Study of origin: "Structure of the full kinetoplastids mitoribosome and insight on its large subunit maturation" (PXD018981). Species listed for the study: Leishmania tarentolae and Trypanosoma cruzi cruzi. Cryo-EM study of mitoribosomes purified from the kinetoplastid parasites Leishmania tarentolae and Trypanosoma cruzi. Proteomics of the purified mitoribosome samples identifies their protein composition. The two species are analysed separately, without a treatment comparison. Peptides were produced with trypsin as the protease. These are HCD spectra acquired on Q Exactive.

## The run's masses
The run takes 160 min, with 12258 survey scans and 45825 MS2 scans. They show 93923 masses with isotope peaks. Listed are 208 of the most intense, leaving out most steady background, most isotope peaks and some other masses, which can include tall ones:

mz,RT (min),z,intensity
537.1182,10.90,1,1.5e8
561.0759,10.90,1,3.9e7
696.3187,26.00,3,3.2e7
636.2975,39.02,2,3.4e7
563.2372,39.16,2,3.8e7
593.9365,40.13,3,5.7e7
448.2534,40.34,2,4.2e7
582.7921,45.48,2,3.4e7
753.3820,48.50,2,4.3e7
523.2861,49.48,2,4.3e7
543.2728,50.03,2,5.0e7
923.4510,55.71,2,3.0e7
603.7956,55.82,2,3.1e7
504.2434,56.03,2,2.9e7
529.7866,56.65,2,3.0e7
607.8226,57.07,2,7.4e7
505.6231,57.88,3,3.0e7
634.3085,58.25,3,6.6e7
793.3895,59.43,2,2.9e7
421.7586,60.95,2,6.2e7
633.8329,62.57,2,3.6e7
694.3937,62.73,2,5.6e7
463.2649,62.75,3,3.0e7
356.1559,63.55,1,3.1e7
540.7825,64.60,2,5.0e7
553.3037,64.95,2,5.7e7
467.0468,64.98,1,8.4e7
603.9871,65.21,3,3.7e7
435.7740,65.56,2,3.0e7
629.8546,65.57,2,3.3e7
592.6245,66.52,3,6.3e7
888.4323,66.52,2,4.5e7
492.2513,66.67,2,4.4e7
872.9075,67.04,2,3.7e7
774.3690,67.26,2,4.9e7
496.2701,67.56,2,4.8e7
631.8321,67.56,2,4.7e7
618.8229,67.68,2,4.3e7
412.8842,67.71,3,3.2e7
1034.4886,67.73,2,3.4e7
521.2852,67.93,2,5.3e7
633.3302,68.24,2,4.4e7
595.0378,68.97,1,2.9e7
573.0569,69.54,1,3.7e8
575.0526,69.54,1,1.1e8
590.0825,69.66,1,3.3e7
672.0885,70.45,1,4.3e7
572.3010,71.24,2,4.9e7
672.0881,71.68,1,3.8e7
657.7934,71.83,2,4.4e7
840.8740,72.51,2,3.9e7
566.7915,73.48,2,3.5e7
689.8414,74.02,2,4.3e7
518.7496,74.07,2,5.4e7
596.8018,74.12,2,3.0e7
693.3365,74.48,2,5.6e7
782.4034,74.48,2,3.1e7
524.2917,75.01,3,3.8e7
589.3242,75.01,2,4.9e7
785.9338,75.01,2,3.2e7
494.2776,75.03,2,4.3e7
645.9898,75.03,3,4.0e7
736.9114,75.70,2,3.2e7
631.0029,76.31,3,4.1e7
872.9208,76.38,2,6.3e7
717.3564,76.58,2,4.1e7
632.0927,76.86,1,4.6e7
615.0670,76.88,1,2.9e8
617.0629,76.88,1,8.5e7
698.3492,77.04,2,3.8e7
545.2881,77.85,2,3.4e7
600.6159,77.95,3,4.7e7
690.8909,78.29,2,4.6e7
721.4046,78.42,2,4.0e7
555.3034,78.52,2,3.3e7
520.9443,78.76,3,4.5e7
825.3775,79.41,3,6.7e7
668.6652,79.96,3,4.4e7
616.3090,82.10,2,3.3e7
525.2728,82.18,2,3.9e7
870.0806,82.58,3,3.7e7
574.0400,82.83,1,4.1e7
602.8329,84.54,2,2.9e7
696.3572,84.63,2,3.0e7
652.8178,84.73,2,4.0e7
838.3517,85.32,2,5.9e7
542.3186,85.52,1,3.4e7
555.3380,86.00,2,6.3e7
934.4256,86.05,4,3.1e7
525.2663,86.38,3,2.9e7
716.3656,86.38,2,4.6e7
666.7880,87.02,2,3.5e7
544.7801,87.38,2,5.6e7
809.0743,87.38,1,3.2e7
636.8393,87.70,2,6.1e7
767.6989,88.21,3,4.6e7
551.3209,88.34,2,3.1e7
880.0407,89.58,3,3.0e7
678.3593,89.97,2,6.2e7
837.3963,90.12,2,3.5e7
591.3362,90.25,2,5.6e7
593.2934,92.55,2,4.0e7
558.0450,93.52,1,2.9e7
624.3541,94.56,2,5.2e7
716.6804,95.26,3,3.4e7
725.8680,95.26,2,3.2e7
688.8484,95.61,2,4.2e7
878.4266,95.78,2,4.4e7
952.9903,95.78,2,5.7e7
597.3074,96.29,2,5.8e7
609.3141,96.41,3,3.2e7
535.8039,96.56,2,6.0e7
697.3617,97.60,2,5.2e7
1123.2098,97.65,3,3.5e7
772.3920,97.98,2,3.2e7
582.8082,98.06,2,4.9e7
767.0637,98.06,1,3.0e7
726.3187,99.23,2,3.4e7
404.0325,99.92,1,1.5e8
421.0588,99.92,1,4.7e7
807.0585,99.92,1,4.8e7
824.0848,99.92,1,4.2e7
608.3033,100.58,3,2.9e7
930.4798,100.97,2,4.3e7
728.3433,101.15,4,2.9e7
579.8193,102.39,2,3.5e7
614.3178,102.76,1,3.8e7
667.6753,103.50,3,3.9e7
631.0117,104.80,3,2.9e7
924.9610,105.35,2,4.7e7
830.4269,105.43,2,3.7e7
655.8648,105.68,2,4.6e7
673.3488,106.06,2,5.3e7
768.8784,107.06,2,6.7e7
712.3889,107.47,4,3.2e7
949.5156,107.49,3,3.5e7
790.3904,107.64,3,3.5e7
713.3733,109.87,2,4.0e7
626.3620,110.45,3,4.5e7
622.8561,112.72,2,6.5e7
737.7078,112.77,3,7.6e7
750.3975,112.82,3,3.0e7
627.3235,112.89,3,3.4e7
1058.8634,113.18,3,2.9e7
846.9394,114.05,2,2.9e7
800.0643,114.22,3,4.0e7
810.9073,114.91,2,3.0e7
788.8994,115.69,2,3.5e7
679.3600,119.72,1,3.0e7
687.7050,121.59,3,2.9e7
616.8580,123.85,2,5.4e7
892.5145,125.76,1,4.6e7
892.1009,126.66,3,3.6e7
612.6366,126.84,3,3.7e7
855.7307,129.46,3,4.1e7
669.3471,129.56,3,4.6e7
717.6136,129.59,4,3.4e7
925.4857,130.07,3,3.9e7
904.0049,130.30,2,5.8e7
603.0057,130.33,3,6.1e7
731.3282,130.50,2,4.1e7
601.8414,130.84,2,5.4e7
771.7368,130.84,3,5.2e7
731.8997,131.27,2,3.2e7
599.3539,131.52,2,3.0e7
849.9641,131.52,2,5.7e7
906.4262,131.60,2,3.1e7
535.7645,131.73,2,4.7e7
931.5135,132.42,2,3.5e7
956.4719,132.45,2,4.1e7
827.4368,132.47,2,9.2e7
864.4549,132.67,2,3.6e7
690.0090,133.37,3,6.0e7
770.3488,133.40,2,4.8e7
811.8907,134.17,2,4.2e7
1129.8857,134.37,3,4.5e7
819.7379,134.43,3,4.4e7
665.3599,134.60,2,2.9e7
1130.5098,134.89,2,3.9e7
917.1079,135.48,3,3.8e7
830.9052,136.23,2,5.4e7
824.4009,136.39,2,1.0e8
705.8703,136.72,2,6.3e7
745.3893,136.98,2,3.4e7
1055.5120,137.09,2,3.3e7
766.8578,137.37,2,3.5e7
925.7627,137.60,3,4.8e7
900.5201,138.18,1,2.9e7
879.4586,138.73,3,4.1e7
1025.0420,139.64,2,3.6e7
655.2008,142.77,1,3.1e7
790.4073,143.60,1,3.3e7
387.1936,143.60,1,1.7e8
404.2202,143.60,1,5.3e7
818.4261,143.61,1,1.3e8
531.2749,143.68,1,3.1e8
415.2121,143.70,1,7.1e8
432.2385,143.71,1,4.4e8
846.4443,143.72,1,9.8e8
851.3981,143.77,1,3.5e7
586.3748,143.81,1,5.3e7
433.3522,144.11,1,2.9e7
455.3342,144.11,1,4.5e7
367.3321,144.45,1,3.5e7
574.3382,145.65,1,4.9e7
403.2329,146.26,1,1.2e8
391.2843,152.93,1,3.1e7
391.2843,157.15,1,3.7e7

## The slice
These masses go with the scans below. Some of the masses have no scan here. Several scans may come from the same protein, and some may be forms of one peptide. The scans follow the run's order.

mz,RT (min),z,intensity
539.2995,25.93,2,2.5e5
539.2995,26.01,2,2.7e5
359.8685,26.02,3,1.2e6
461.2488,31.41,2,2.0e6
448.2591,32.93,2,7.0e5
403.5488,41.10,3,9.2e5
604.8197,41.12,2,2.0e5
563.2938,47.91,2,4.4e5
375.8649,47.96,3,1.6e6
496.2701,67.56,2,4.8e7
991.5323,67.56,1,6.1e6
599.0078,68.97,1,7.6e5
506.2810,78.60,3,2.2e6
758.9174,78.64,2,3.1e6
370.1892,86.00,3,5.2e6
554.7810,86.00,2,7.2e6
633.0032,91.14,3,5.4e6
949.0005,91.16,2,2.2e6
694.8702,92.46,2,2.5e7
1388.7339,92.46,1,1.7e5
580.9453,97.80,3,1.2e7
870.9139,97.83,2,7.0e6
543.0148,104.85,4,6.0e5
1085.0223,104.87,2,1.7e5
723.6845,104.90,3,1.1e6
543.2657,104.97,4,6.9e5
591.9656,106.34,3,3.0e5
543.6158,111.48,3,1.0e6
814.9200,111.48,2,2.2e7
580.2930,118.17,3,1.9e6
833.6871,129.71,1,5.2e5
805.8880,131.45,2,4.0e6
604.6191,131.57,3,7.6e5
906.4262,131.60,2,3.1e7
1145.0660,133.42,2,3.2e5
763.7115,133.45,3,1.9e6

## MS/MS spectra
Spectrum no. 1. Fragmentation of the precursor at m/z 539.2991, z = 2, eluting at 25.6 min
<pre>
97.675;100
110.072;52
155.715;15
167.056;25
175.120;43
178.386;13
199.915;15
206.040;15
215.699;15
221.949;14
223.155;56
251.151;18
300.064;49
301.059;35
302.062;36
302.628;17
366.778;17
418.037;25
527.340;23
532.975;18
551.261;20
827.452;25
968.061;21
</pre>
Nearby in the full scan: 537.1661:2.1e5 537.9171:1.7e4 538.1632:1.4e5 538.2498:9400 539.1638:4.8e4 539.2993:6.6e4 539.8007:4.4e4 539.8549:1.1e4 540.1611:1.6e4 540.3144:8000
Sequence: HIGQDVPRR
Reliability: probable
Fragment assignments:
- imm(H), 110.07
- y1, 175.12
- a2, 223.16
- b2, 251.15
- y4, 527.34
- b5, 551.26
- y7, 827.45

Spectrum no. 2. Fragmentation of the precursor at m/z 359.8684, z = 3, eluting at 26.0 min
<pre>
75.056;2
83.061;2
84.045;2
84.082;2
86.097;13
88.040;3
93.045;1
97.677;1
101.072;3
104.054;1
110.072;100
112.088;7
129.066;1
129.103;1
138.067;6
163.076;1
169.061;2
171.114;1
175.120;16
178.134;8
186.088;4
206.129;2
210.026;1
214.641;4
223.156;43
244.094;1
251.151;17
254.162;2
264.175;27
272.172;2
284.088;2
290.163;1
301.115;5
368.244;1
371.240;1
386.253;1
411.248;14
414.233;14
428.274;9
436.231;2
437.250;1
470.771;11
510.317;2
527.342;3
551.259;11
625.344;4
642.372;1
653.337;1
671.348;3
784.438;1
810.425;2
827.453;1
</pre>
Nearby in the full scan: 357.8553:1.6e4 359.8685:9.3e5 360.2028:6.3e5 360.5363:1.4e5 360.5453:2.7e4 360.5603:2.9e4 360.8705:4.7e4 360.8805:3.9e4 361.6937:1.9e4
Same neutral mass as scan 1, in a different charge state and at about the same time. Recurring here: scan 1's b2, b5, y1, y4 and y7.
Sequence: HIGQDVPRR
Reliability: secure
Fragment assignments:
- imm(Q-NH3), 84.05
- imm(L/I), 86.10
- imm(D), 88.04
- imm(Q), 101.07
- imm(H), 110.07
- imm(R-NH3), 112.09
- internal-IG, 171.11
- y1, 175.12
- internal-GQ, 186.09
- y3-NH3++, 206.13
- y3++, 214.64
- a2, 223.16
- internal-QD, 244.09
- b2, 251.15
- internal-PR, 254.16
- y4++, 264.18
- b3-H2O, 290.16
- internal-GQD, 301.12
- y3-NH3, 411.25
- y7++, 414.23
- y3, 428.27
- b4, 436.23
- y8++, 470.77
- y4-NH3, 510.32
- y4, 527.34
- b5, 551.26
- y5-NH3, 625.34
- y5, 642.37
- y7-NH3, 810.43
- y7, 827.45

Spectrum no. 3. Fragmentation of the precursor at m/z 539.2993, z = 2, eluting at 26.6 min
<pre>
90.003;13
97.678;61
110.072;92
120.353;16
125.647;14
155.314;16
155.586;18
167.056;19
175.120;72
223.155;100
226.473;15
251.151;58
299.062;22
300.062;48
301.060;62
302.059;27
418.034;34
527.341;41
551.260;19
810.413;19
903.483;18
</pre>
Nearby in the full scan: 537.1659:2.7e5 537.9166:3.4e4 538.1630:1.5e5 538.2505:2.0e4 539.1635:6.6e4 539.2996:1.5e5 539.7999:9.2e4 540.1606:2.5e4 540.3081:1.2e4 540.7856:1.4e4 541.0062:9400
The same precursor as scan 1. Shared peaks include scan 1's b2, b5, y1 and y4.
Sequence: HIGQDVPRR
Reliability: probable
Fragment assignments:
- imm(H), 110.07
- y1, 175.12
- a2, 223.16
- b2, 251.15
- y4, 527.34
- b5, 551.26
- b8, 903.48

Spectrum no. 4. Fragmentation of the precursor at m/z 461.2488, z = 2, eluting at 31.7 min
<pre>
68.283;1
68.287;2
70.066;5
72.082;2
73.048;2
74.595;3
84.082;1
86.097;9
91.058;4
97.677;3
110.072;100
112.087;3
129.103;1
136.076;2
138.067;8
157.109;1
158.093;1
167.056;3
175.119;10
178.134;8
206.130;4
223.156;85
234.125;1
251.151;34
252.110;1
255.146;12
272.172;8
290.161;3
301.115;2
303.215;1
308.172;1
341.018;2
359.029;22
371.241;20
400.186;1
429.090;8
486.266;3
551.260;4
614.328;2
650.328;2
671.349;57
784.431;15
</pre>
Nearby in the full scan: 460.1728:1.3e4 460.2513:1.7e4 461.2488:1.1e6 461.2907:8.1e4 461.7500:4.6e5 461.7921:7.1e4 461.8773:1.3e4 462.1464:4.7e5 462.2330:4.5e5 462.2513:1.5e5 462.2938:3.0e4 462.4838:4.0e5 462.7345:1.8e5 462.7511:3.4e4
Compared with scan 2, this peptide measures about 156.10 Da lighter. Shared peaks include scan 2's b2, b5 and y1. Shifted by that mass: that scan's y3 to 272.17 (y2 here), y4 to 371.24 (y3 here), y5 to 486.27 (y4 here), y7 to 671.35 (y6 here).
Sequence: HIGQDVPR
Reliability: secure
Fragment assignments:
- imm(P), 70.07
- imm(V), 72.08
- imm(L/I), 86.10
- imm(H), 110.07
- imm(R-NH3), 112.09
- y1-H2O, 157.11
- y1-NH3, 158.09
- y1, 175.12
- a2, 223.16
- b2, 251.15
- y2-NH3, 255.15
- y2, 272.17
- b3-H2O, 290.16
- internal-GQD, 301.12
- b3, 308.17
- y3, 371.24
- internal-GQDV, 400.19
- y4, 486.27
- b5, 551.26
- y5, 614.33
- b6, 650.33
- y6, 671.35
- y7, 784.43

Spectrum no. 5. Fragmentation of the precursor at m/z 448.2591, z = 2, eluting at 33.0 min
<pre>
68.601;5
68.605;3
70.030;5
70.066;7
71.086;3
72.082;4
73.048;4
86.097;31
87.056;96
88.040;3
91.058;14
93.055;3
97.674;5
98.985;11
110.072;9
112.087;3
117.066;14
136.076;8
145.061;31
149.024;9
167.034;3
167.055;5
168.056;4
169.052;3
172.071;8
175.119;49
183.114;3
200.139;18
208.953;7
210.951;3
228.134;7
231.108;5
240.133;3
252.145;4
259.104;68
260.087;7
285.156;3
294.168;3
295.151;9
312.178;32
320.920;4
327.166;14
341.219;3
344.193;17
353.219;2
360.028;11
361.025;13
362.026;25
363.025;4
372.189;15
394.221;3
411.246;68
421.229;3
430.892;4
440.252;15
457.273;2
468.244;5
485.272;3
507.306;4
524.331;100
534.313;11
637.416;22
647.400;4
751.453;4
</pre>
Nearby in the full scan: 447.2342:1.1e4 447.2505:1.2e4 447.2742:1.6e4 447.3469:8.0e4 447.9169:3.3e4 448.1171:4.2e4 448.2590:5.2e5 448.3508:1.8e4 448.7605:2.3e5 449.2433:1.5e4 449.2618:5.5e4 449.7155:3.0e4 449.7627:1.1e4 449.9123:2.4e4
Sequence: SGNILVHR
Reliability: uncertain
Lower-ranked matches: SGNLLVHR (uncertain)
Fragment assignments (top candidate):
- imm(V), 72.08
- imm(L/I), 86.10
- imm(N), 87.06
- imm(H), 110.07
- imm(R-NH3), 112.09
- a2, 117.07
- b2, 145.06
- internal-GN, 172.07
- y1, 175.12
- internal-NI-CO, 200.14
- internal-NI, 228.13
- a3, 231.11
- b3, 259.10
- internal-GNI, 285.16
- y2-H2O, 294.17
- y2-NH3, 295.15
- y2, 312.18
- internal-NIL, 341.22
- a4, 344.19
- b4, 372.19
- y3-NH3, 394.22
- y3, 411.25
- b5-NH3, 468.24
- b5, 485.27
- y4-NH3, 507.31
- y4, 524.33
- y5, 637.42
- y6, 751.45

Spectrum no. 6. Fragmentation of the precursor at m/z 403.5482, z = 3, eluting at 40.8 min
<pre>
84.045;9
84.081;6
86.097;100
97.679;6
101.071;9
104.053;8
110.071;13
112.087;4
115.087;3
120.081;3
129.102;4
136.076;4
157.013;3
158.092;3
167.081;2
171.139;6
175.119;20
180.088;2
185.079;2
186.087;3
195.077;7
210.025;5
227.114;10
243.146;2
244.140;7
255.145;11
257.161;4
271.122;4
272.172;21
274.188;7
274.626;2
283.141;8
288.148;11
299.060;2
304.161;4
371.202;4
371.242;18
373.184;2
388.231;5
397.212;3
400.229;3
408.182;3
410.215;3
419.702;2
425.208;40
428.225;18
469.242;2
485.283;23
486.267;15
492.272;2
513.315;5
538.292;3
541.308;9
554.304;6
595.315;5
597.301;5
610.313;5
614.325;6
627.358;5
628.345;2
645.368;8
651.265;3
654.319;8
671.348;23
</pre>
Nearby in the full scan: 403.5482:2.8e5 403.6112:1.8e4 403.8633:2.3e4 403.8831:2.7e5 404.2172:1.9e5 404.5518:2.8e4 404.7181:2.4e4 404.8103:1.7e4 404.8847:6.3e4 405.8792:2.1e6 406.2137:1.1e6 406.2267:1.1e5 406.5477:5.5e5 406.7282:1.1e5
Against scan 4, the neutral mass is about 287.14 Da heavier. Shared peaks include scan 4's y1, y2, y3, y4, y5 and y6. Moved by the same mass: that scan's b2 to 538.29 (b4 here), b3 to 595.32 (b5 here).
Sequence: MRHIGQDVPR
Reliability: secure
Fragment assignments:
- imm(Q-NH3), 84.05
- imm(L/I), 86.10
- imm(Q), 101.07
- imm(M), 104.05
- imm(H), 110.07
- imm(R-NH3), 112.09
- y1-NH3, 158.09
- y1, 175.12
- internal-GQ, 186.09
- y2-NH3, 255.15
- b2-NH3, 271.12
- y2, 272.17
- b2, 288.15
- y3, 371.24
- a3, 397.21
- b3-NH3, 408.18
- b7++, 419.70
- b3, 425.21
- b8++, 469.24
- y4, 486.27
- b4, 538.29
- b5, 595.32
- y5-NH3, 597.30
- y5, 614.33
- y6-NH3, 654.32
- y6, 671.35

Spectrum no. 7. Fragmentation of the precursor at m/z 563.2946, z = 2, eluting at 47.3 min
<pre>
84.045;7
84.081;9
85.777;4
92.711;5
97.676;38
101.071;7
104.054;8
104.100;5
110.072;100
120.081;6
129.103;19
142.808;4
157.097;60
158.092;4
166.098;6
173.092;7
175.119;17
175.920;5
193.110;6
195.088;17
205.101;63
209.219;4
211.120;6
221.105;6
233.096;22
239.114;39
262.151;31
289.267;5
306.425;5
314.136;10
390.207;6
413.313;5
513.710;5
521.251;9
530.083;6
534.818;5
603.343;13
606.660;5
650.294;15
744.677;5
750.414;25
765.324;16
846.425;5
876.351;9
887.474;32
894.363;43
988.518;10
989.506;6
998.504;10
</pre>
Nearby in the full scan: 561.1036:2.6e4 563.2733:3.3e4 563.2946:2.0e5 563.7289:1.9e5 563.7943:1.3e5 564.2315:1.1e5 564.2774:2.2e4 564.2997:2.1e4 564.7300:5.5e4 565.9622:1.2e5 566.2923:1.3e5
Sequence: HTHFVLESR
Reliability: secure
Fragment assignments:
- imm(E-H2O), 84.05
- imm(H), 110.07
- imm(F), 120.08
- y1-NH3, 158.09
- y1, 175.12
- a2, 211.12
- b2-H2O, 221.11
- b2, 239.11
- y2, 262.15
- y5, 603.34
- y6, 750.41
- b7-H2O, 846.43
- y7, 887.47
- y8, 988.52

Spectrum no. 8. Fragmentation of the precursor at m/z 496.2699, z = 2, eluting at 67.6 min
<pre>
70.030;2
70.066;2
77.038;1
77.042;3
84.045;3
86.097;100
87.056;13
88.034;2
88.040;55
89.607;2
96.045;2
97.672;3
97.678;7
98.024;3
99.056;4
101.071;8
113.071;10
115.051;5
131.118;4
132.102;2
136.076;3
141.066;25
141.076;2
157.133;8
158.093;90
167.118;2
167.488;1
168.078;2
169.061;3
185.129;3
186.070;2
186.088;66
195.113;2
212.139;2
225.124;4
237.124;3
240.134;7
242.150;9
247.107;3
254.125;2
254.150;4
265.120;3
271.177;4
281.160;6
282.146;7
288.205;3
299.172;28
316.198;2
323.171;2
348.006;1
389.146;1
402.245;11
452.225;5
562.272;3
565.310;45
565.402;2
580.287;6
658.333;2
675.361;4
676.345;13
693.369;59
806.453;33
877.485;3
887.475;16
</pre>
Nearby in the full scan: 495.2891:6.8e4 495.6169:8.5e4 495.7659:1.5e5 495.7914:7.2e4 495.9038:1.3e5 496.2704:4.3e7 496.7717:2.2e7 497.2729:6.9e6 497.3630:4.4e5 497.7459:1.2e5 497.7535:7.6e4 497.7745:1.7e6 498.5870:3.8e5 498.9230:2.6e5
Sequence: NALQYNRI
Reliability: secure
Fragment assignments:
- imm(Q-NH3), 84.05
- imm(L/I), 86.10
- a1, 87.06
- imm(Q), 101.07
- y1, 132.10
- imm(Y), 136.08
- internal-AL-CO, 157.13
- a2, 158.09
- b2-H2O, 168.08
- b2-NH3, 169.06
- internal-AL, 185.13
- b2, 186.09
- internal-LQ, 242.15
- a3, 271.18
- b3-H2O, 281.16
- b3-NH3, 282.15
- y2, 288.21
- b3, 299.17
- y3, 402.25
- internal-QYNR, 562.27
- y4, 565.31
- y5-NH3, 676.35
- y5, 693.37
- y6, 806.45
- y7, 877.49

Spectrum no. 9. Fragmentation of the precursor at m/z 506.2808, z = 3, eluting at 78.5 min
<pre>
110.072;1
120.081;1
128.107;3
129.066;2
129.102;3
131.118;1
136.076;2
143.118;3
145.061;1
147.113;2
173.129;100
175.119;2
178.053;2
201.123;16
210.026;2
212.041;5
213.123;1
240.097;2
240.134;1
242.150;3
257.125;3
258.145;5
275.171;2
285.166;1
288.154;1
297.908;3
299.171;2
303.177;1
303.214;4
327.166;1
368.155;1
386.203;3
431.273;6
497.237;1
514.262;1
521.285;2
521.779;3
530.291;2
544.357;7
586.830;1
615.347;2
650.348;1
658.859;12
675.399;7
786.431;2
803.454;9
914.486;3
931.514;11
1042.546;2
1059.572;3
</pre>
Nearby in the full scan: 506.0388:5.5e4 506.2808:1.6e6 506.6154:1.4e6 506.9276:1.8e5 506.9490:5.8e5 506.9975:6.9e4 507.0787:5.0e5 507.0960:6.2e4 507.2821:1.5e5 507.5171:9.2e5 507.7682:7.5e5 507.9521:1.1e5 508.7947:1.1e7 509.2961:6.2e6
Sequence: SLSGLQQQMLQRK
Reliability: secure
Fragment assignments:
- y1-H2O, 129.10
- internal-SG, 145.06
- y1, 147.11
- a2, 173.13
- b2, 201.12
- internal-LSG-H2O, 240.13
- internal-LQ, 242.15
- internal-QQ, 257.13
- internal-LSG, 258.15
- internal-QR, 285.17
- b3, 288.15
- internal-GLQ, 299.17
- y2, 303.21
- b4-H2O, 327.17
- internal-SGLQ, 386.20
- y3, 431.27
- y8-NH3++, 521.78
- y8++, 530.29
- y4, 544.36
- y9++, 586.83
- y10++, 615.35
- y11-NH3++, 650.35
- y11++, 658.86
- y5, 675.40
- y6-NH3, 786.43
- y6, 803.45
- y7-NH3, 914.49
- y7, 931.51
- y8-NH3, 1042.55
- y8, 1059.57

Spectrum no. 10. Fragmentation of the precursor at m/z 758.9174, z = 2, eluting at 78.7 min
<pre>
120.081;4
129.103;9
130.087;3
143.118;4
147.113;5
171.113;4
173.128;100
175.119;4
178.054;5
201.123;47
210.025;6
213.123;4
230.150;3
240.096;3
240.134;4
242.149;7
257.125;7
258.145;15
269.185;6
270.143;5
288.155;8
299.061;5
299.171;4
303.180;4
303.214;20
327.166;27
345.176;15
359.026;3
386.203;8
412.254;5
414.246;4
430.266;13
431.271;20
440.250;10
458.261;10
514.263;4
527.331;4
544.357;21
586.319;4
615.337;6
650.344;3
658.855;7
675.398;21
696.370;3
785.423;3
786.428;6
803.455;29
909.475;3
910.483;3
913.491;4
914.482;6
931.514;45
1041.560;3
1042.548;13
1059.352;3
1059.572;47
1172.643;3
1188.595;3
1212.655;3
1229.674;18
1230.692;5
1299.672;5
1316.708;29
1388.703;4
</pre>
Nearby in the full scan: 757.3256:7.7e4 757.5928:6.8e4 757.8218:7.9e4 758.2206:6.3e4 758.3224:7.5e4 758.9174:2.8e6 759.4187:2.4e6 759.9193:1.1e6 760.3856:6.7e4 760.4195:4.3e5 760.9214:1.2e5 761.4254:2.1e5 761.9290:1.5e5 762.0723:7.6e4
Same neutral mass as scan 9, at another charge and at about the same time. Recurring here: that scan's y3, y4, y5, y6, y7, y8, y10++ and y11++.
Sequence: SLSGLQQQMLQRK
Reliability: secure
Fragment assignments:
- y1-H2O, 129.10
- y1-NH3, 130.09
- internal-GL-CO, 143.12
- y1, 147.11
- internal-GL, 171.11
- a2, 173.13
- b2, 201.12
- internal-LSG-H2O, 240.13
- internal-LQ, 242.15
- internal-QQ, 257.13
- internal-LSG, 258.15
- b3-H2O, 270.14
- b3, 288.16
- internal-GLQ, 299.17
- y2, 303.21
- b4-H2O, 327.17
- b4, 345.18
- internal-SGLQ, 386.20
- y3-NH3, 414.25
- a5, 430.27
- y3, 431.27
- b5-H2O, 440.25
- b5, 458.26
- y4-NH3, 527.33
- y4, 544.36
- b6, 586.32
- y10++, 615.34
- y11-NH3++, 650.34
- y11++, 658.86
- y5, 675.40
- b7-H2O, 696.37
- y6-NH3, 786.43
- y6, 803.46
- y7-NH3, 914.48
- y7, 931.51
- y8-NH3, 1042.55
- y8, 1059.57
- y10-NH3, 1212.66
- y10, 1229.67
- y11-NH3, 1299.67
- y11, 1316.71

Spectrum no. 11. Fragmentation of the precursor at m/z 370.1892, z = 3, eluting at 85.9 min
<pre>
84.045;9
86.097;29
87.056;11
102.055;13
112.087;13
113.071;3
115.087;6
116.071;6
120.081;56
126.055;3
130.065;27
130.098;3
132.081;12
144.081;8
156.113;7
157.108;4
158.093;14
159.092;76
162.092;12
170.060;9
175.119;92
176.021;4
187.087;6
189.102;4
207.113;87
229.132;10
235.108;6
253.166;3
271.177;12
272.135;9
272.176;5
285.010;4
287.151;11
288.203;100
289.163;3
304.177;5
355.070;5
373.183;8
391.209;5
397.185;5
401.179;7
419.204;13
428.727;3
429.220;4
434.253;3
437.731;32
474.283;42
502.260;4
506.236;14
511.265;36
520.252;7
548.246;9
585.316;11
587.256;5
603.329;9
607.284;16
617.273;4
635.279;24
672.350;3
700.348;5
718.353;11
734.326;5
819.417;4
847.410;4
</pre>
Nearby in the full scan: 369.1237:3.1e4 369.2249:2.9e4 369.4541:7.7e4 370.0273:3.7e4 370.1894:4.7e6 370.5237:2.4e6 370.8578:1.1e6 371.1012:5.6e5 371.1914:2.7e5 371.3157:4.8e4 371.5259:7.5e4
Sequence: SFRDEWLR
Reliability: secure
Fragment assignments:
- imm(E-H2O), 84.05
- imm(L/I), 86.10
- imm(E), 102.06
- imm(R-NH3), 112.09
- imm(F), 120.08
- y1-H2O, 157.11
- y1-NH3, 158.09
- imm(W), 159.09
- y1, 175.12
- a2, 207.11
- y3-NH3++, 229.13
- b2, 235.11
- y2-NH3, 271.18
- internal-RD, 272.14
- y2, 288.20
- internal-FR, 304.18
- b3, 391.21
- internal-RDE, 401.18
- internal-FRD, 419.20
- y6-H2O++, 428.73
- y6-NH3++, 429.22
- y6++, 437.73
- y3, 474.28
- y7-H2O++, 502.26
- b4, 506.24
- y7++, 511.27
- internal-FRDE, 548.25
- y4-H2O, 585.32
- internal-RDEW, 587.26
- y4, 603.33
- a5, 607.28
- b5-H2O, 617.27
- b5, 635.28
- y5-H2O, 700.35
- y5, 718.35

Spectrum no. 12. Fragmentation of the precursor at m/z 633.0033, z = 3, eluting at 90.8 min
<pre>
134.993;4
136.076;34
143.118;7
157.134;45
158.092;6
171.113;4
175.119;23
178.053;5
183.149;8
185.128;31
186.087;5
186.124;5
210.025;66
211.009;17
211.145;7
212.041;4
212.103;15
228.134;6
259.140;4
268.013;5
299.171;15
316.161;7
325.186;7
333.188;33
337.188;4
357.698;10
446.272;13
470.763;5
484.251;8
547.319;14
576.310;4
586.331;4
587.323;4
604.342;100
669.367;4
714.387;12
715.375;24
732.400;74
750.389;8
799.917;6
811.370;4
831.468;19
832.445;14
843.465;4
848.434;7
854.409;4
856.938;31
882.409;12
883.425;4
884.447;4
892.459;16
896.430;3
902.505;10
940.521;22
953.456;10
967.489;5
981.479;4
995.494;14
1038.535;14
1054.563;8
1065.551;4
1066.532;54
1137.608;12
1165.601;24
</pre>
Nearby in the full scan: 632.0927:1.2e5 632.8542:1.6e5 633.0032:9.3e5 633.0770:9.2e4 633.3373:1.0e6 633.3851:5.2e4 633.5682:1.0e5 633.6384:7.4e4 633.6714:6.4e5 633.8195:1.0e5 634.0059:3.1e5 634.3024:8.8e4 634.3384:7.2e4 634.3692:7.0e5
Sequence: LANVDRYYAVQGTLGTR
Reliability: secure
Fragment assignments:
- imm(Y), 136.08
- internal-AV-CO, 143.12
- a2, 157.13
- y1-NH3, 158.09
- internal-AV, 171.11
- y1, 175.12
- b2, 185.13
- internal-AN, 186.09
- internal-VQ, 228.13
- y2-NH3, 259.14
- b3, 299.17
- y3-NH3, 316.16
- y3, 333.19
- y7-H2O++, 357.70
- y4, 446.27
- y5, 547.32
- y6-H2O, 586.33
- y6, 604.34
- b6, 669.37
- y7-H2O, 714.39
- y7-NH3, 715.38
- y7, 732.40
- y13++, 750.39
- y14++, 799.92
- y8, 831.47
- y15-NH3++, 848.43
- y15++, 856.94
- y16++, 892.46
- y9, 902.51
- b8, 995.49
- a9, 1038.54
- b9, 1066.53
- a10, 1137.61
- b10, 1165.60

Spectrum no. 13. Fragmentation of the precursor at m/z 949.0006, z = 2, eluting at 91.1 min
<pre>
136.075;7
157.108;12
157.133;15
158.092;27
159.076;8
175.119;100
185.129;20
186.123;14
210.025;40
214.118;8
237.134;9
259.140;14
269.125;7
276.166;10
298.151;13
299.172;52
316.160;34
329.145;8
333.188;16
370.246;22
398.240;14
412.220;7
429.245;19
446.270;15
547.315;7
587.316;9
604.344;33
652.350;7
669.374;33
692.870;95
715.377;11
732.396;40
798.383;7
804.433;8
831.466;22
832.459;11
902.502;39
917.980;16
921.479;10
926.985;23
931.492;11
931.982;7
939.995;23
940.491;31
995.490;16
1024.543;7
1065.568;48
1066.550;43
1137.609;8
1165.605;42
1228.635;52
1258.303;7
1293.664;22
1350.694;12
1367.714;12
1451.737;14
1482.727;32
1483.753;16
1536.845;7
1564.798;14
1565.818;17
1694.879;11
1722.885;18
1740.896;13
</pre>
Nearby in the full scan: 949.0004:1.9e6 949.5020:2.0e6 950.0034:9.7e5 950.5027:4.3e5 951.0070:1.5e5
Same neutral mass as scan 12, in a different charge state and at about the same time. Recurring here: scan 12's y1, y3, y4, y5, y6, y7, y8 and y9.
Sequence: LANVDRYYAVQGTLGTR
Reliability: secure
Fragment assignments:
- imm(Y), 136.08
- y1-H2O, 157.11
- a2, 157.13
- y1-NH3, 158.09
- internal-GT, 159.08
- y1, 175.12
- b2, 185.13
- internal-NV-CO, 186.12
- internal-NV, 214.12
- y2-NH3, 259.14
- y2, 276.17
- b3, 299.17
- y3-NH3, 316.16
- internal-NVD, 329.15
- y3, 333.19
- a4, 370.25
- b4, 398.24
- y4-NH3, 429.25
- y4, 446.27
- y5, 547.32
- y6-NH3, 587.32
- y6, 604.34
- b6-NH3, 652.35
- b6, 669.37
- y12++, 692.87
- y7-NH3, 715.38
- y7, 732.40
- y8, 831.47
- y9, 902.50
- parent-H2O++, 940.00
- parent-NH3++, 940.49
- b8, 995.49
- y10, 1065.57
- b9, 1066.55
- a10, 1137.61
- b10, 1165.61
- y11, 1228.64
- b11, 1293.66
- b12, 1350.69
- y12-NH3, 1367.71
- b13, 1451.74
- y13-NH3, 1482.73
- b14, 1564.80
- y15-H2O, 1694.88
- b16, 1722.89

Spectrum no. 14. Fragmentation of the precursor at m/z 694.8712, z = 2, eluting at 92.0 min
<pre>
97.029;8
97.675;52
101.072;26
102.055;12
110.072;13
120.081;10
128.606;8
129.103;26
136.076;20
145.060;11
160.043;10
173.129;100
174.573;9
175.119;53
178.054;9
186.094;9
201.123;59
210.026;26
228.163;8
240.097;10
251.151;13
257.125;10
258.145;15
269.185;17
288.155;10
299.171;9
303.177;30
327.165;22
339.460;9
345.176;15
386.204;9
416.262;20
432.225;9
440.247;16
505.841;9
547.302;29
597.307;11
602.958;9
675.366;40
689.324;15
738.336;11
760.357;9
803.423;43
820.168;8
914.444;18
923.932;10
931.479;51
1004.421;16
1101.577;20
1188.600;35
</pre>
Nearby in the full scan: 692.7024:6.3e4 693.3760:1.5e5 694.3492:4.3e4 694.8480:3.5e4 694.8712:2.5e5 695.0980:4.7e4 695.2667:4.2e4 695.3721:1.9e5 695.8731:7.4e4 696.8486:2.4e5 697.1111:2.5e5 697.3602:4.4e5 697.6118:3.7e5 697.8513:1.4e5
Relative to scan 10, this peptide measures about 128.09 Da lighter. Recurring here: scan 10's b2, b3 and b4. Shifted by that mass: scan 10's y2 to 175.12 (y1 here), y3 to 303.18 (y2 here), y4 to 416.26 (y3 here), y5 to 547.30 (y4 here), y6 to 675.37 (y5 here).
Sequence: SLSGLQQQMLQR
Reliability: secure
Fragment assignments:
- imm(Q), 101.07
- internal-SG, 145.06
- a2, 173.13
- y1, 175.12
- b2, 201.12
- internal-QQ, 257.13
- internal-LSG, 258.15
- b3, 288.16
- internal-GLQ, 299.17
- y2, 303.18
- b4-H2O, 327.17
- b4, 345.18
- internal-SGLQ, 386.20
- y3, 416.26
- b5-H2O, 440.25
- y4, 547.30
- y5, 675.37
- y6, 803.42
- y7-NH3, 914.44
- y7, 931.48
- y9, 1101.58
- y10, 1188.60

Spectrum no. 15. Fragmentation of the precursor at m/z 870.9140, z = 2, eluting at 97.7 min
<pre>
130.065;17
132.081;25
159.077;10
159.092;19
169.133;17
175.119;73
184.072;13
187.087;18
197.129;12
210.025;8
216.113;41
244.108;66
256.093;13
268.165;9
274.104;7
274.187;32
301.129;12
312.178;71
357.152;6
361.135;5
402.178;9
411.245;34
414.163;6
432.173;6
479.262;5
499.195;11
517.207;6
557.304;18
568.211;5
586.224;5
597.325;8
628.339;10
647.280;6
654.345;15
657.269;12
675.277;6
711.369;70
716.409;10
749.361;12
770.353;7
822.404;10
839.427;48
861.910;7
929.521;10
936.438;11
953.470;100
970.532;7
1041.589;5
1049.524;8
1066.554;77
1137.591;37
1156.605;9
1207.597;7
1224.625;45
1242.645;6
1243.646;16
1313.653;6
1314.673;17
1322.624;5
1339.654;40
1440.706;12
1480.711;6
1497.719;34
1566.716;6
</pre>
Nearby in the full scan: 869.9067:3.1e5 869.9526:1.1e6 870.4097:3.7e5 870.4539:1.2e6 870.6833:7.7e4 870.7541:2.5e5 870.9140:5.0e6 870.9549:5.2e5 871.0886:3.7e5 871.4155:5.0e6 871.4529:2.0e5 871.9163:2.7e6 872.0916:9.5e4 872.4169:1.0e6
Sequence: GWGTDSALNQGGWVHR
Reliability: secure
Fragment assignments:
- internal-GT, 159.08
- imm(W), 159.09
- y1, 175.12
- a2, 216.11
- b2, 244.11
- internal-GTD-H2O, 256.09
- internal-GTD, 274.10
- b3, 301.13
- y2, 312.18
- internal-NQGG, 357.15
- internal-GTDS, 361.14
- b4, 402.18
- y3, 411.25
- b5-H2O, 499.20
- b5, 517.21
- b6-H2O, 586.22
- y4, 597.33
- a7, 647.28
- y5, 654.35
- b7-H2O, 657.27
- b7, 675.28
- y6, 711.37
- y14++, 749.36
- b8-H2O, 770.35
- y7-NH3, 822.40
- y7, 839.43
- parent-H2O++, 861.91
- y8-NH3, 936.44
- y8, 953.47
- y9-NH3, 1049.52
- y9, 1066.55
- y10, 1137.59
- y11-NH3, 1207.60
- y11, 1224.63
- y12-NH3, 1322.62
- y12, 1339.65
- y13, 1440.71
- y14, 1497.72
- b15, 1566.72

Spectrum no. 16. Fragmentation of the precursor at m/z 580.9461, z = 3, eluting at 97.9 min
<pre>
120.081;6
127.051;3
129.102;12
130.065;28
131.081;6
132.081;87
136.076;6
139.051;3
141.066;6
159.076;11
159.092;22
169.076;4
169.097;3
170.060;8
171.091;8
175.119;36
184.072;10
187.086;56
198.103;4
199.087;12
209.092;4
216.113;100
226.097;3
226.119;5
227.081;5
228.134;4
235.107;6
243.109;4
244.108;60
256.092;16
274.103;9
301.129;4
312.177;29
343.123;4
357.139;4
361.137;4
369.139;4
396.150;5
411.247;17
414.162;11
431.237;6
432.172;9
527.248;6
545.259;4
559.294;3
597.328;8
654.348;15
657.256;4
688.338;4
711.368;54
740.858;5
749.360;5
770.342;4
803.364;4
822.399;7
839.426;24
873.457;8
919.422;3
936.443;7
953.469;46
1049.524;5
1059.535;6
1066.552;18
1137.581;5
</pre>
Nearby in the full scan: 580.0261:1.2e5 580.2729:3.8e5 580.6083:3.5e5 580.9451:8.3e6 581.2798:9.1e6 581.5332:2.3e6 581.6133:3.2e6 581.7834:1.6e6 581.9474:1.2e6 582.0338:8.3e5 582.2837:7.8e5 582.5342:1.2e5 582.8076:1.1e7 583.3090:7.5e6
The same neutral mass as scan 15, at another charge and at about the same time. The peaks in common include scan 15's y4, y5, y6, y7, y8, y9, y10 and y14++.
Sequence: GWGTDSALNQGGWVHR
Reliability: secure
Fragment assignments:
- internal-GT-CO, 131.08
- internal-GT-H2O, 141.07
- internal-GT, 159.08
- imm(W), 159.09
- y1, 175.12
- a2, 216.11
- b2-H2O, 226.10
- internal-LN, 228.13
- internal-NQ, 243.11
- b2, 244.11
- internal-GTD-H2O, 256.09
- internal-GTD, 274.10
- b3, 301.13
- y2, 312.18
- internal-GTDS, 361.14
- y3, 411.25
- y4, 597.33
- y5, 654.35
- b7-H2O, 657.26
- y6, 711.37
- y14++, 749.36
- b8-H2O, 770.34
- y7-NH3, 822.40
- y7, 839.43
- y8-NH3, 936.44
- y8, 953.47
- y9-NH3, 1049.52
- y9, 1066.55
- y10, 1137.58

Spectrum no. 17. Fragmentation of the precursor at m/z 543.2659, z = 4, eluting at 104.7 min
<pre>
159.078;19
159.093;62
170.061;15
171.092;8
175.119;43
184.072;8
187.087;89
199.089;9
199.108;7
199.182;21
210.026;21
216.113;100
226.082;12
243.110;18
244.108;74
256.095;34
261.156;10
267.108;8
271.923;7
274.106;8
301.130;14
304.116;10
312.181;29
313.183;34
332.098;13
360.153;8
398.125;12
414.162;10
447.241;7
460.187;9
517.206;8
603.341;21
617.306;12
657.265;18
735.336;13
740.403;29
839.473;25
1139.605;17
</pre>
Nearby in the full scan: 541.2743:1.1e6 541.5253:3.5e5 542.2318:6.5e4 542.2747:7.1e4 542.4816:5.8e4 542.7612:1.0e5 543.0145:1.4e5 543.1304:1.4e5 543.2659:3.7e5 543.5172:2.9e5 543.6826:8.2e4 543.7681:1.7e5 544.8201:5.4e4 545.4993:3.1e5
Sequence: GWGTDSALNQGGWVHRWNK isolated at M+1
Reliability: secure
Fragment assignments:
- internal-GT, 159.08
- imm(W), 159.09
- a2, 216.11
- internal-NQ, 243.11
- b2, 244.11
- internal-GTD-H2O, 256.10
- y2, 261.16
- internal-GTD, 274.11
- b3, 301.13
- internal-TDS, 304.12
- y3, 447.24
- internal-WGTD, 460.19
- b5, 517.21
- y4, 603.34
- b7-H2O, 657.27
- y5, 740.40
- y6, 839.47
- y9, 1139.61

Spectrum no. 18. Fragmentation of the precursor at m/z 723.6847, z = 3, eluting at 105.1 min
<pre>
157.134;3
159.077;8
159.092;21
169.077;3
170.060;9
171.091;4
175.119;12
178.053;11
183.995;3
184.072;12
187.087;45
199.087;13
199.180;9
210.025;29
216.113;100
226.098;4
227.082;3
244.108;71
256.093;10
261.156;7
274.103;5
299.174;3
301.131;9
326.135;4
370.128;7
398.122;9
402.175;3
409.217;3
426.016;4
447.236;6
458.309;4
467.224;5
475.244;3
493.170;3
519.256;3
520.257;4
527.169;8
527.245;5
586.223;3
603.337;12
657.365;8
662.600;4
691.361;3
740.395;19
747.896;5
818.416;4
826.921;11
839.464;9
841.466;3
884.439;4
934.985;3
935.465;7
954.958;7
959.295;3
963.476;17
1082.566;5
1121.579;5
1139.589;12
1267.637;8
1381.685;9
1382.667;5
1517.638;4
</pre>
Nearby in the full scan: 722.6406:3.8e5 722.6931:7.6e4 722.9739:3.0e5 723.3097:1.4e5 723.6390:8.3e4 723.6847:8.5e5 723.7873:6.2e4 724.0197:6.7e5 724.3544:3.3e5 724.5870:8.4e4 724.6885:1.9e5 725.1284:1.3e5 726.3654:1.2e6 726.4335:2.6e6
Against scan 16, the neutral mass is about 428.22 Da heavier. Shared peaks include scan 16's b2 and b3. Shifted by that mass: that scan's y1 to 603.34 (y4 here), y2 to 740.40 (y5 here), y3 to 839.46 (y6 here), y5 to 1082.57 (y8 here), y6 to 1139.59 (y9 here).
Sequence: GWGTDSALNQGGWVHRWNK
Reliability: secure
Fragment assignments:
- internal-GT, 159.08
- imm(W), 159.09
- a2, 216.11
- b2-H2O, 226.10
- b2, 244.11
- internal-GTD-H2O, 256.09
- y2, 261.16
- internal-GTD, 274.10
- internal-ALN, 299.17
- b3, 301.13
- b4, 402.18
- y3, 447.24
- b6-H2O, 586.22
- y4, 603.34
- y5, 740.40
- y12++, 747.90
- y14-NH3++, 818.42
- y14++, 826.92
- y6, 839.46
- y15++, 884.44
- b17++, 954.96
- y17++, 963.48
- y8, 1082.57
- y9, 1139.59
- y10, 1267.64
- y11, 1381.69

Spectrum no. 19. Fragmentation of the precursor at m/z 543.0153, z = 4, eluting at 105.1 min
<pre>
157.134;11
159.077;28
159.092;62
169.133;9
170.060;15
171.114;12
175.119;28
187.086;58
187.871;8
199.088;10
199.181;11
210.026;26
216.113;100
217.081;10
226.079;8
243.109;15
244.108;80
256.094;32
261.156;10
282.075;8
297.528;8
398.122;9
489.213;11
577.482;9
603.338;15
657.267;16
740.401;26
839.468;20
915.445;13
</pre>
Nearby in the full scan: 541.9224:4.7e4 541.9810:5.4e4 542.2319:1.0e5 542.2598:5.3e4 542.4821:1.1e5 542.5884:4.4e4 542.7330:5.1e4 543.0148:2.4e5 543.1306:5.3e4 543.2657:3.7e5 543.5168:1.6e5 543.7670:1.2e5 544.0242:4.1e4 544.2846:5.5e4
Same neutral mass as scan 18, at another charge and at about the same time. Recurring here: that scan's b2, y2, y4, y5 and y6.
Sequence: GWGTDSALNQGGWVHRWNK
Reliability: probable
Fragment assignments:
- internal-GT, 159.08
- imm(W), 159.09
- a2, 216.11
- internal-TD, 217.08
- internal-NQ, 243.11
- b2, 244.11
- y2, 261.16
- y4, 603.34
- b7-H2O, 657.27
- y5, 740.40
- y6, 839.47

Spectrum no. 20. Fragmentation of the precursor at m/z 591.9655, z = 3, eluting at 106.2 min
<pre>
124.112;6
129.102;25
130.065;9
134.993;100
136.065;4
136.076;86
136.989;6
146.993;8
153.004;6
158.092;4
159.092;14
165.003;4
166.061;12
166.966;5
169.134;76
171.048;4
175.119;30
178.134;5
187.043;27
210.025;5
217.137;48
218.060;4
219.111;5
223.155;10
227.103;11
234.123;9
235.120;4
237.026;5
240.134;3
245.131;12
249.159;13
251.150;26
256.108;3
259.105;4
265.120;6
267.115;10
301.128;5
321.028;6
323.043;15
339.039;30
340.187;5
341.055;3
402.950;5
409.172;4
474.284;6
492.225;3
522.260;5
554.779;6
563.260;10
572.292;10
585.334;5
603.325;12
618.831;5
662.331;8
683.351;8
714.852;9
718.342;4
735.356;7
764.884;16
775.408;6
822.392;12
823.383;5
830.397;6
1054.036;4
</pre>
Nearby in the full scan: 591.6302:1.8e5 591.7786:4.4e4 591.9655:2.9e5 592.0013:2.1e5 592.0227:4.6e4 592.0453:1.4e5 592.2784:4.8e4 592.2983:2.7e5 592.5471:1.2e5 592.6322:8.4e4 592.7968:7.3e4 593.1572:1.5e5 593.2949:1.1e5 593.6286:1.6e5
Sequence: LMYEKSFRDEWLR isolated at M+1
Reliability: secure
Fragment assignments:
- imm(Y), 136.08
- y1-NH3, 158.09
- imm(W), 159.09
- y1, 175.12
- a2, 217.14
- b2, 245.13
- y3, 474.28
- y8++, 554.78
- y4, 603.33
- y9++, 618.83
- y10++, 683.35
- y5, 718.34
- y11++, 764.88
- y12++, 830.40

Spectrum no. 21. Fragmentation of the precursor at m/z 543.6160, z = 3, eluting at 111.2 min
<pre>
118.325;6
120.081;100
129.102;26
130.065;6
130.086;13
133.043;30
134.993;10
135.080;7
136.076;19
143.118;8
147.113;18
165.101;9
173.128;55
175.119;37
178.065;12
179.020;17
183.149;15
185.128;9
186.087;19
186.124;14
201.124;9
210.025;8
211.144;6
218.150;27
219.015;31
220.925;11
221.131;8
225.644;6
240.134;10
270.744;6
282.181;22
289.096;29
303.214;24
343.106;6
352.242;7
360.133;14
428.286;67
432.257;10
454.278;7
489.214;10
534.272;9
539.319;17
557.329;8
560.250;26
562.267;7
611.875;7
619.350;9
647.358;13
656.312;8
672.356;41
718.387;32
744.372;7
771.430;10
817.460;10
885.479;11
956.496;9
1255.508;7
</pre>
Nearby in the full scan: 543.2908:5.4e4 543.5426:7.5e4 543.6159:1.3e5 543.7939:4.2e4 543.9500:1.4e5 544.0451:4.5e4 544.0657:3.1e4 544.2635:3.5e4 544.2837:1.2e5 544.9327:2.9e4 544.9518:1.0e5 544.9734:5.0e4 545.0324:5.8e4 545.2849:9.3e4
Sequence: SLC[Carbamidomethyl]QALANVDEPLAK
Reliability: secure
Fragment assignments:
- y1-H2O, 129.10
- y1-NH3, 130.09
- imm(C(cam)), 133.04
- y1, 147.11
- a2, 173.13
- b2, 201.12
- y2, 218.15
- internal-PLA, 282.18
- internal-C[Carbamidomethyl]QA, 360.13
- y4, 428.29
- b4, 489.21
- y5-H2O, 539.32
- y5, 557.33
- b5, 560.25
- b6-NH3, 656.31
- y6, 672.36
- b7, 744.37
- y7, 771.43
- y9, 956.50

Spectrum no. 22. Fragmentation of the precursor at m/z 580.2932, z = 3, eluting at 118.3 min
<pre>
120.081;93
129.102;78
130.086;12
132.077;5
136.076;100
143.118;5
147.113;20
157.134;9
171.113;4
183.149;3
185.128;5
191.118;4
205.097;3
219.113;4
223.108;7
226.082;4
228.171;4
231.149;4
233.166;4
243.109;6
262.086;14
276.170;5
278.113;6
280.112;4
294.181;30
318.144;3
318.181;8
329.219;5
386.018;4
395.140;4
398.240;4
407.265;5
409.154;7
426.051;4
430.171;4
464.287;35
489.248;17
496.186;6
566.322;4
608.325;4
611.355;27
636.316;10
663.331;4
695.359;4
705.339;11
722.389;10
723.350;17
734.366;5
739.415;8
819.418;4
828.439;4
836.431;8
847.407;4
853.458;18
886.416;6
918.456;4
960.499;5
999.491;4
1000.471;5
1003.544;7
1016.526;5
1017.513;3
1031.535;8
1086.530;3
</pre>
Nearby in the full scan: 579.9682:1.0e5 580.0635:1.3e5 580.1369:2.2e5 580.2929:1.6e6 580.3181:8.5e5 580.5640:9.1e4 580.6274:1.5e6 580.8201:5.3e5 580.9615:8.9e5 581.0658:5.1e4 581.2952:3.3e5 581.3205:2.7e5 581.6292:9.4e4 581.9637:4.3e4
Sequence: KVTC[Carbamidomethyl]FSYNQFGLFK
Reliability: secure
Fragment assignments:
- imm(F), 120.08
- y1-H2O, 129.10
- y1-NH3, 130.09
- imm(Y), 136.08
- internal-GL-CO, 143.12
- y1, 147.11
- internal-GL, 171.11
- internal-FG, 205.10
- b2, 228.17
- internal-NQ, 243.11
- internal-TC[Carbamidomethyl], 262.09
- y2-H2O, 276.17
- internal-YN, 278.11
- y2, 294.18
- internal-FGL, 318.18
- b3, 329.22
- internal-C[Carbamidomethyl]FS, 395.14
- y3, 407.27
- internal-TC[Carbamidomethyl]F, 409.15
- y4, 464.29
- b4, 489.25
- internal-TC[Carbamidomethyl]FS, 496.19
- a5, 608.33
- y5, 611.36
- b5, 636.32
- a6, 695.36
- b6-H2O, 705.34
- y6-NH3, 722.39
- b6, 723.35
- y6, 739.42
- y7-NH3, 836.43
- y7, 853.46
- b7, 886.42
- y8-NH3, 999.49
- y8, 1016.53
- y9-NH3, 1086.53

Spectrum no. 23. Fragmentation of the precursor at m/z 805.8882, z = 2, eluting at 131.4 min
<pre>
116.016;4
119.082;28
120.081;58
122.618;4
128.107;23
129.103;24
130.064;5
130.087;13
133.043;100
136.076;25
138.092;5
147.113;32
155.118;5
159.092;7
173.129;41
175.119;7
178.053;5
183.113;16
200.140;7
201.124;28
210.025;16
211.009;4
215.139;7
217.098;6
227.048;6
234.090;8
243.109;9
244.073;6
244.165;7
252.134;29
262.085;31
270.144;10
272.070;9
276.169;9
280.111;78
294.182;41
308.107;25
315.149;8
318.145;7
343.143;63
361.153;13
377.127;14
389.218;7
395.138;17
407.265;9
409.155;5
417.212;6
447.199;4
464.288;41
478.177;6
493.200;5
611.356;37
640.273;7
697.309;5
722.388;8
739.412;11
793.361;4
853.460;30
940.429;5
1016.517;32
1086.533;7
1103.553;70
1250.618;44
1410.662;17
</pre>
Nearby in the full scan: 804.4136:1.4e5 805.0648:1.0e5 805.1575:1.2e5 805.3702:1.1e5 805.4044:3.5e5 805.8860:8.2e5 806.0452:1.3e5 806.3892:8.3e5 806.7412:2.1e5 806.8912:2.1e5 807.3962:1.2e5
Relative to scan 22, this peptide measures about 128.10 Da lighter. Recurring here: scan 22's y1, y2, y3, y4, y5, y6, y7 and y8. Shifted by that mass: that scan's b3 to 201.12 (b2 here), b4 to 361.15 (b3 here).
Sequence: VTC[Carbamidomethyl]FSYNQFGLFK
Reliability: secure
Fragment assignments:
- imm(F), 120.08
- y1-H2O, 129.10
- y1-NH3, 130.09
- imm(C(cam)), 133.04
- imm(Y), 136.08
- y1, 147.11
- a2, 173.13
- b2-H2O, 183.11
- b2, 201.12
- internal-TC[Carbamidomethyl]-CO, 234.09
- internal-NQ, 243.11
- internal-TC[Carbamidomethyl]-H2O, 244.07
- internal-TC[Carbamidomethyl], 262.09
- y2-H2O, 276.17
- internal-C[Carbamidomethyl]F-CO, 280.11
- y2, 294.18
- internal-C[Carbamidomethyl]F, 308.11
- b3-H2O, 343.14
- b3, 361.15
- internal-C[Carbamidomethyl]FS-H2O, 377.13
- internal-C[Carbamidomethyl]FS, 395.14
- y3, 407.27
- internal-TC[Carbamidomethyl]F, 409.16
- internal-NQFG, 447.20
- y4, 464.29
- y5, 611.36
- y11-NH3++, 697.31
- y6-NH3, 722.39
- y6, 739.41
- y7, 853.46
- y8, 1016.52
- y9-NH3, 1086.53
- y9, 1103.55
- y10, 1250.62
- y11, 1410.66

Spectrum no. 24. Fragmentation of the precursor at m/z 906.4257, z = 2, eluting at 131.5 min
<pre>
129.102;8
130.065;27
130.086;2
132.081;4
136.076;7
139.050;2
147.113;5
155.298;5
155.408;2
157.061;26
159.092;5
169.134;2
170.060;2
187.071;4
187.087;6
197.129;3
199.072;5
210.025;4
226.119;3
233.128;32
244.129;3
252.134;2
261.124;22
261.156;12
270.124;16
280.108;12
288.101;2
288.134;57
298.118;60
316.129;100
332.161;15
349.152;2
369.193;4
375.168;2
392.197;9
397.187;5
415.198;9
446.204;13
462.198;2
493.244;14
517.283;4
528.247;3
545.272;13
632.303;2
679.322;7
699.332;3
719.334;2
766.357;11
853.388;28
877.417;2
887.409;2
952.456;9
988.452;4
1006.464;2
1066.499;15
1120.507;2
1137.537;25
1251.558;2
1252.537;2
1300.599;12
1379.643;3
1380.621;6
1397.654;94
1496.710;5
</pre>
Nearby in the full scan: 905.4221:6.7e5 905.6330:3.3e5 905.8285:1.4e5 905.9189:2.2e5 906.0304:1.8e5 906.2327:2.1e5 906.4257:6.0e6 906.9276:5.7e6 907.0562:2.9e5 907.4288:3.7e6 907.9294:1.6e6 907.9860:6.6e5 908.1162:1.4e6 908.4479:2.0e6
Sequence: EWVPYANVSSWTMNK
Reliability: secure
Fragment assignments:
- y1-H2O, 129.10
- y1-NH3, 130.09
- imm(Y), 136.08
- y1, 147.11
- imm(W), 159.09
- internal-VP-CO, 169.13
- internal-VP, 197.13
- internal-PY-CO, 233.13
- y2-NH3, 244.13
- internal-PY, 261.12
- y2, 261.16
- a2, 288.13
- b2-H2O, 298.12
- b2, 316.13
- internal-PYA, 332.16
- internal-YAN, 349.15
- y3-NH3, 375.17
- y3, 392.20
- b3-H2O, 397.19
- b3, 415.20
- internal-PYAN, 446.20
- internal-SSWT, 462.20
- y4, 493.24
- internal-PYANV, 545.27
- internal-PYANVS, 632.30
- y5, 679.32
- y12++, 699.33
- y6, 766.36
- y7, 853.39
- y8, 952.46
- y9, 1066.50
- y10-NH3, 1120.51
- y10, 1137.54
- y11, 1300.60
- y12-H2O, 1379.64
- y12-NH3, 1380.62
- y12, 1397.65
- y13, 1496.71

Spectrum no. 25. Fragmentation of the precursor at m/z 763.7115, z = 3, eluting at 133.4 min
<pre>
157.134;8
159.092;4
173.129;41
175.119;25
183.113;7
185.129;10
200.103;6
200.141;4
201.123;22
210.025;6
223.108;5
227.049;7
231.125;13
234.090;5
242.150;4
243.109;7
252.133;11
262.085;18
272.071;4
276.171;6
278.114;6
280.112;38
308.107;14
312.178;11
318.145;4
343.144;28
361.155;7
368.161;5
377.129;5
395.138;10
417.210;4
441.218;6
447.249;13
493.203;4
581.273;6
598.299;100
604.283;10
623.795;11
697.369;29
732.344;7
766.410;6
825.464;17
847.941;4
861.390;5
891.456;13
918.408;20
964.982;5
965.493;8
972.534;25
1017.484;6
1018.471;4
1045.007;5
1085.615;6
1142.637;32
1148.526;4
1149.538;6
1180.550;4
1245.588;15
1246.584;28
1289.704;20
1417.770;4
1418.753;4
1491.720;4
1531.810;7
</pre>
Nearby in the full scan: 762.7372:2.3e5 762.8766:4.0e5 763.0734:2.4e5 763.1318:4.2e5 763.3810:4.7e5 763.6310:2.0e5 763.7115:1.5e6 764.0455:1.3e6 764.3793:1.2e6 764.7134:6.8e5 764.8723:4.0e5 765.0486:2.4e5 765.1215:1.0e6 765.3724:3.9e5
Compared with scan 23, the neutral mass is about 678.35 Da heavier. The peaks in common include scan 23's b2 and b3. Shifted by that mass: that scan's y1 to 825.46 (y6 here), y2 to 972.53 (y7 here), y3 to 1085.62 (y8 here), y4 to 1142.64 (y9 here), y5 to 1289.70 (y10 here).
Sequence: VTC[Carbamidomethyl]FSYNQFGLFKVPYYR
Reliability: secure
Fragment assignments:
- a2, 173.13
- y1, 175.12
- b2-H2O, 183.11
- b2, 201.12
- internal-TC[Carbamidomethyl]-CO, 234.09
- internal-NQ, 243.11
- internal-TC[Carbamidomethyl], 262.09
- internal-FK, 276.17
- internal-YN, 278.11
- internal-C[Carbamidomethyl]F-CO, 280.11
- internal-C[Carbamidomethyl]F, 308.11
- b3-H2O, 343.14
- b3, 361.16
- internal-C[Carbamidomethyl]FS-H2O, 377.13
- internal-C[Carbamidomethyl]FS, 395.14
- internal-SYNQ, 493.20
- y4-NH3, 581.27
- y4, 598.30
- y5, 697.37
- y12++, 766.41
- y6, 825.46
- y13++, 847.94
- y14++, 891.46
- y15++, 964.98
- y7, 972.53
- y16++, 1045.01
- y8, 1085.62
- y9, 1142.64
- y10, 1289.70
- y11, 1417.77
- y12, 1531.81
Looks chimeric with: AQKHPMTTLDELFKDIYVGEQYEHR, charge 4, m/z 762.88; its peaks: b2 200.10, y2 312.18, y3 441.22, y4 604.28, y5 732.34, y6 861.39, y7 918.41, y8 1017.48

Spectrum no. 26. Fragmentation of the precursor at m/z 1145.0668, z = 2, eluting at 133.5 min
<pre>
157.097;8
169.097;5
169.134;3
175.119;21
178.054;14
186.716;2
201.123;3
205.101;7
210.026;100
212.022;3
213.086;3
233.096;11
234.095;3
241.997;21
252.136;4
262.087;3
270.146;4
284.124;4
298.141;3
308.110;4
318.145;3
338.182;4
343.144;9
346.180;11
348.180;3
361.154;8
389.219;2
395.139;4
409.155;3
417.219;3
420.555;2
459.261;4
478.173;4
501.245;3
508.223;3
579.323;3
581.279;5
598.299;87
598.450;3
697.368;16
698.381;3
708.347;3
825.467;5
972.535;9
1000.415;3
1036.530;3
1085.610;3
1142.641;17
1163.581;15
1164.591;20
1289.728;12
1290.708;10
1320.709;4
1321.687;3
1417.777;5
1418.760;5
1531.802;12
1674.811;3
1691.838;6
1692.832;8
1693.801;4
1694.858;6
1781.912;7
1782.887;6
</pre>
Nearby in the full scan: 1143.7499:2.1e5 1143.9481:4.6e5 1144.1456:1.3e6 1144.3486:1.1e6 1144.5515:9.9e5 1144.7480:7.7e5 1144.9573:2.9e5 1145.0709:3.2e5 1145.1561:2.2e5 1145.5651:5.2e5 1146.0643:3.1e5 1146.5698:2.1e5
Same neutral mass as scan 25, in a different charge state and at about the same time. Shared peaks include scan 25's y5, y6, y7, y8, y9, y10, y11 and y12.
Sequence: VTC[Carbamidomethyl]FSYNQFGLFKVPYYR
Reliability: secure
Fragment assignments:
- y1, 175.12
- b2, 201.12
- internal-TC[Carbamidomethyl], 262.09
- internal-C[Carbamidomethyl]F, 308.11
- y2, 338.18
- b3-H2O, 343.14
- b3, 361.15
- internal-C[Carbamidomethyl]FS, 395.14
- internal-TC[Carbamidomethyl]F, 409.16
- y3, 501.25
- b4, 508.22
- y4-NH3, 581.28
- y4, 598.30
- y5, 697.37
- y6, 825.47
- y7, 972.54
- b8, 1000.42
- y8, 1085.61
- y9, 1142.64
- y10, 1289.73
- y11, 1417.78
- y12, 1531.80
- b14-NH3, 1674.81
- b14, 1691.84
- b14 iso1, 1692.83
- y13, 1694.86
- y14, 1781.91

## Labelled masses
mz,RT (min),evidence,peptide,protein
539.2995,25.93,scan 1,HIGQDVPRR,Uncharacterized protein (A0A640K9I7)
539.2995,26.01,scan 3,HIGQDVPRR,Uncharacterized protein (A0A640K9I7)
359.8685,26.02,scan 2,HIGQDVPRR,Uncharacterized protein (A0A640K9I7)
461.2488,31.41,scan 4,HIGQDVPR,Uncharacterized protein (A0A640K9I7)
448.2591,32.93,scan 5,SGNILVHR (I or L uncertain),Uncharacterized protein (A0A640K9I7)
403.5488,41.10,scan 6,MRHIGQDVPR,Uncharacterized protein (A0A640K9I7)
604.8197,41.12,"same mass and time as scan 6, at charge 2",MRHIGQDVPR,Uncharacterized protein (A0A640K9I7)
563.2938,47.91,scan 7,HTHFVLESR,Uncharacterized protein (A0A640K9I7)
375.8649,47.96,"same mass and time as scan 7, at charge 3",HTHFVLESR,Uncharacterized protein (A0A640K9I7)
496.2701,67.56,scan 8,NALQYNRI,Uncharacterized protein (A0A640K9I7)
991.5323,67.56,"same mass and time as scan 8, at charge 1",NALQYNRI,Uncharacterized protein (A0A640K9I7)
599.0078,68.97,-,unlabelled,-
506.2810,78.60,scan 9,SLSGLQQQMLQRK,Uncharacterized protein (A0A640K9I7)
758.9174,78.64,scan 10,SLSGLQQQMLQRK,Uncharacterized protein (A0A640K9I7)
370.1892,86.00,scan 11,SFRDEWLR,Uncharacterized protein (A0A640K9I7)
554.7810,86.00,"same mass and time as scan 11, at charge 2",SFRDEWLR,Uncharacterized protein (A0A640K9I7)
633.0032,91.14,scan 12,LANVDRYYAVQGTLGTR,Uncharacterized protein (A0A640K9I7)
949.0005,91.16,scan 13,LANVDRYYAVQGTLGTR,Uncharacterized protein (A0A640K9I7)
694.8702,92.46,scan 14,SLSGLQQQMLQR,Uncharacterized protein (A0A640K9I7)
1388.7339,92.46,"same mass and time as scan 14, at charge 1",SLSGLQQQMLQR,Uncharacterized protein (A0A640K9I7)
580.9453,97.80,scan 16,GWGTDSALNQGGWVHR,Uncharacterized protein (A0A640K9I7)
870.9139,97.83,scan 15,GWGTDSALNQGGWVHR,Uncharacterized protein (A0A640K9I7)
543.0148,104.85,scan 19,GWGTDSALNQGGWVHRWNK,Uncharacterized protein (A0A640K9I7)
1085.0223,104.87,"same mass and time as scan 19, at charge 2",GWGTDSALNQGGWVHRWNK,Uncharacterized protein (A0A640K9I7)
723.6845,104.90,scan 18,GWGTDSALNQGGWVHRWNK,Uncharacterized protein (A0A640K9I7)
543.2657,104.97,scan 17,GWGTDSALNQGGWVHRWNK isolated at M+1,Uncharacterized protein (A0A640K9I7)
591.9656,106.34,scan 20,LMYEKSFRDEWLR isolated at M+1,Uncharacterized protein (A0A640K9I7)
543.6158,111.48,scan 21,SLC[Carbamidomethyl]QALANVDEPLAK,Uncharacterized protein (A0A640K9I7)
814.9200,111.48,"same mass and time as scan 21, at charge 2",SLC[Carbamidomethyl]QALANVDEPLAK,Uncharacterized protein (A0A640K9I7)
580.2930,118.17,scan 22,KVTC[Carbamidomethyl]FSYNQFGLFK,Uncharacterized protein (A0A640K9I7)
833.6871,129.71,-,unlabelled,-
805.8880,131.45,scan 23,VTC[Carbamidomethyl]FSYNQFGLFK,Uncharacterized protein (A0A640K9I7)
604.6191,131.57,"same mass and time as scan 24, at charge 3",EWVPYANVSSWTMNK,Uncharacterized protein (A0A640K9I7)
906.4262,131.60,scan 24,EWVPYANVSSWTMNK,Uncharacterized protein (A0A640K9I7)
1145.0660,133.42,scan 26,VTC[Carbamidomethyl]FSYNQFGLFKVPYYR,Uncharacterized protein (A0A640K9I7)
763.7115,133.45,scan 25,VTC[Carbamidomethyl]FSYNQFGLFKVPYYR,Uncharacterized protein (A0A640K9I7)

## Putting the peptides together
- Scans 1, 2, 3, 4, 5, 6, 7, 8, 9, 10, 11, 12, 13, 14, 15, 16, 17, 18, 19, 20, 21, 22, 23, 24, 25 and 26: 18 peptides of Uncharacterized protein (LtaPh_0704600, A0A640K9I7). These scans cover residues 10-120, 124-131, 136-154 and 159-166 of its 166 residues.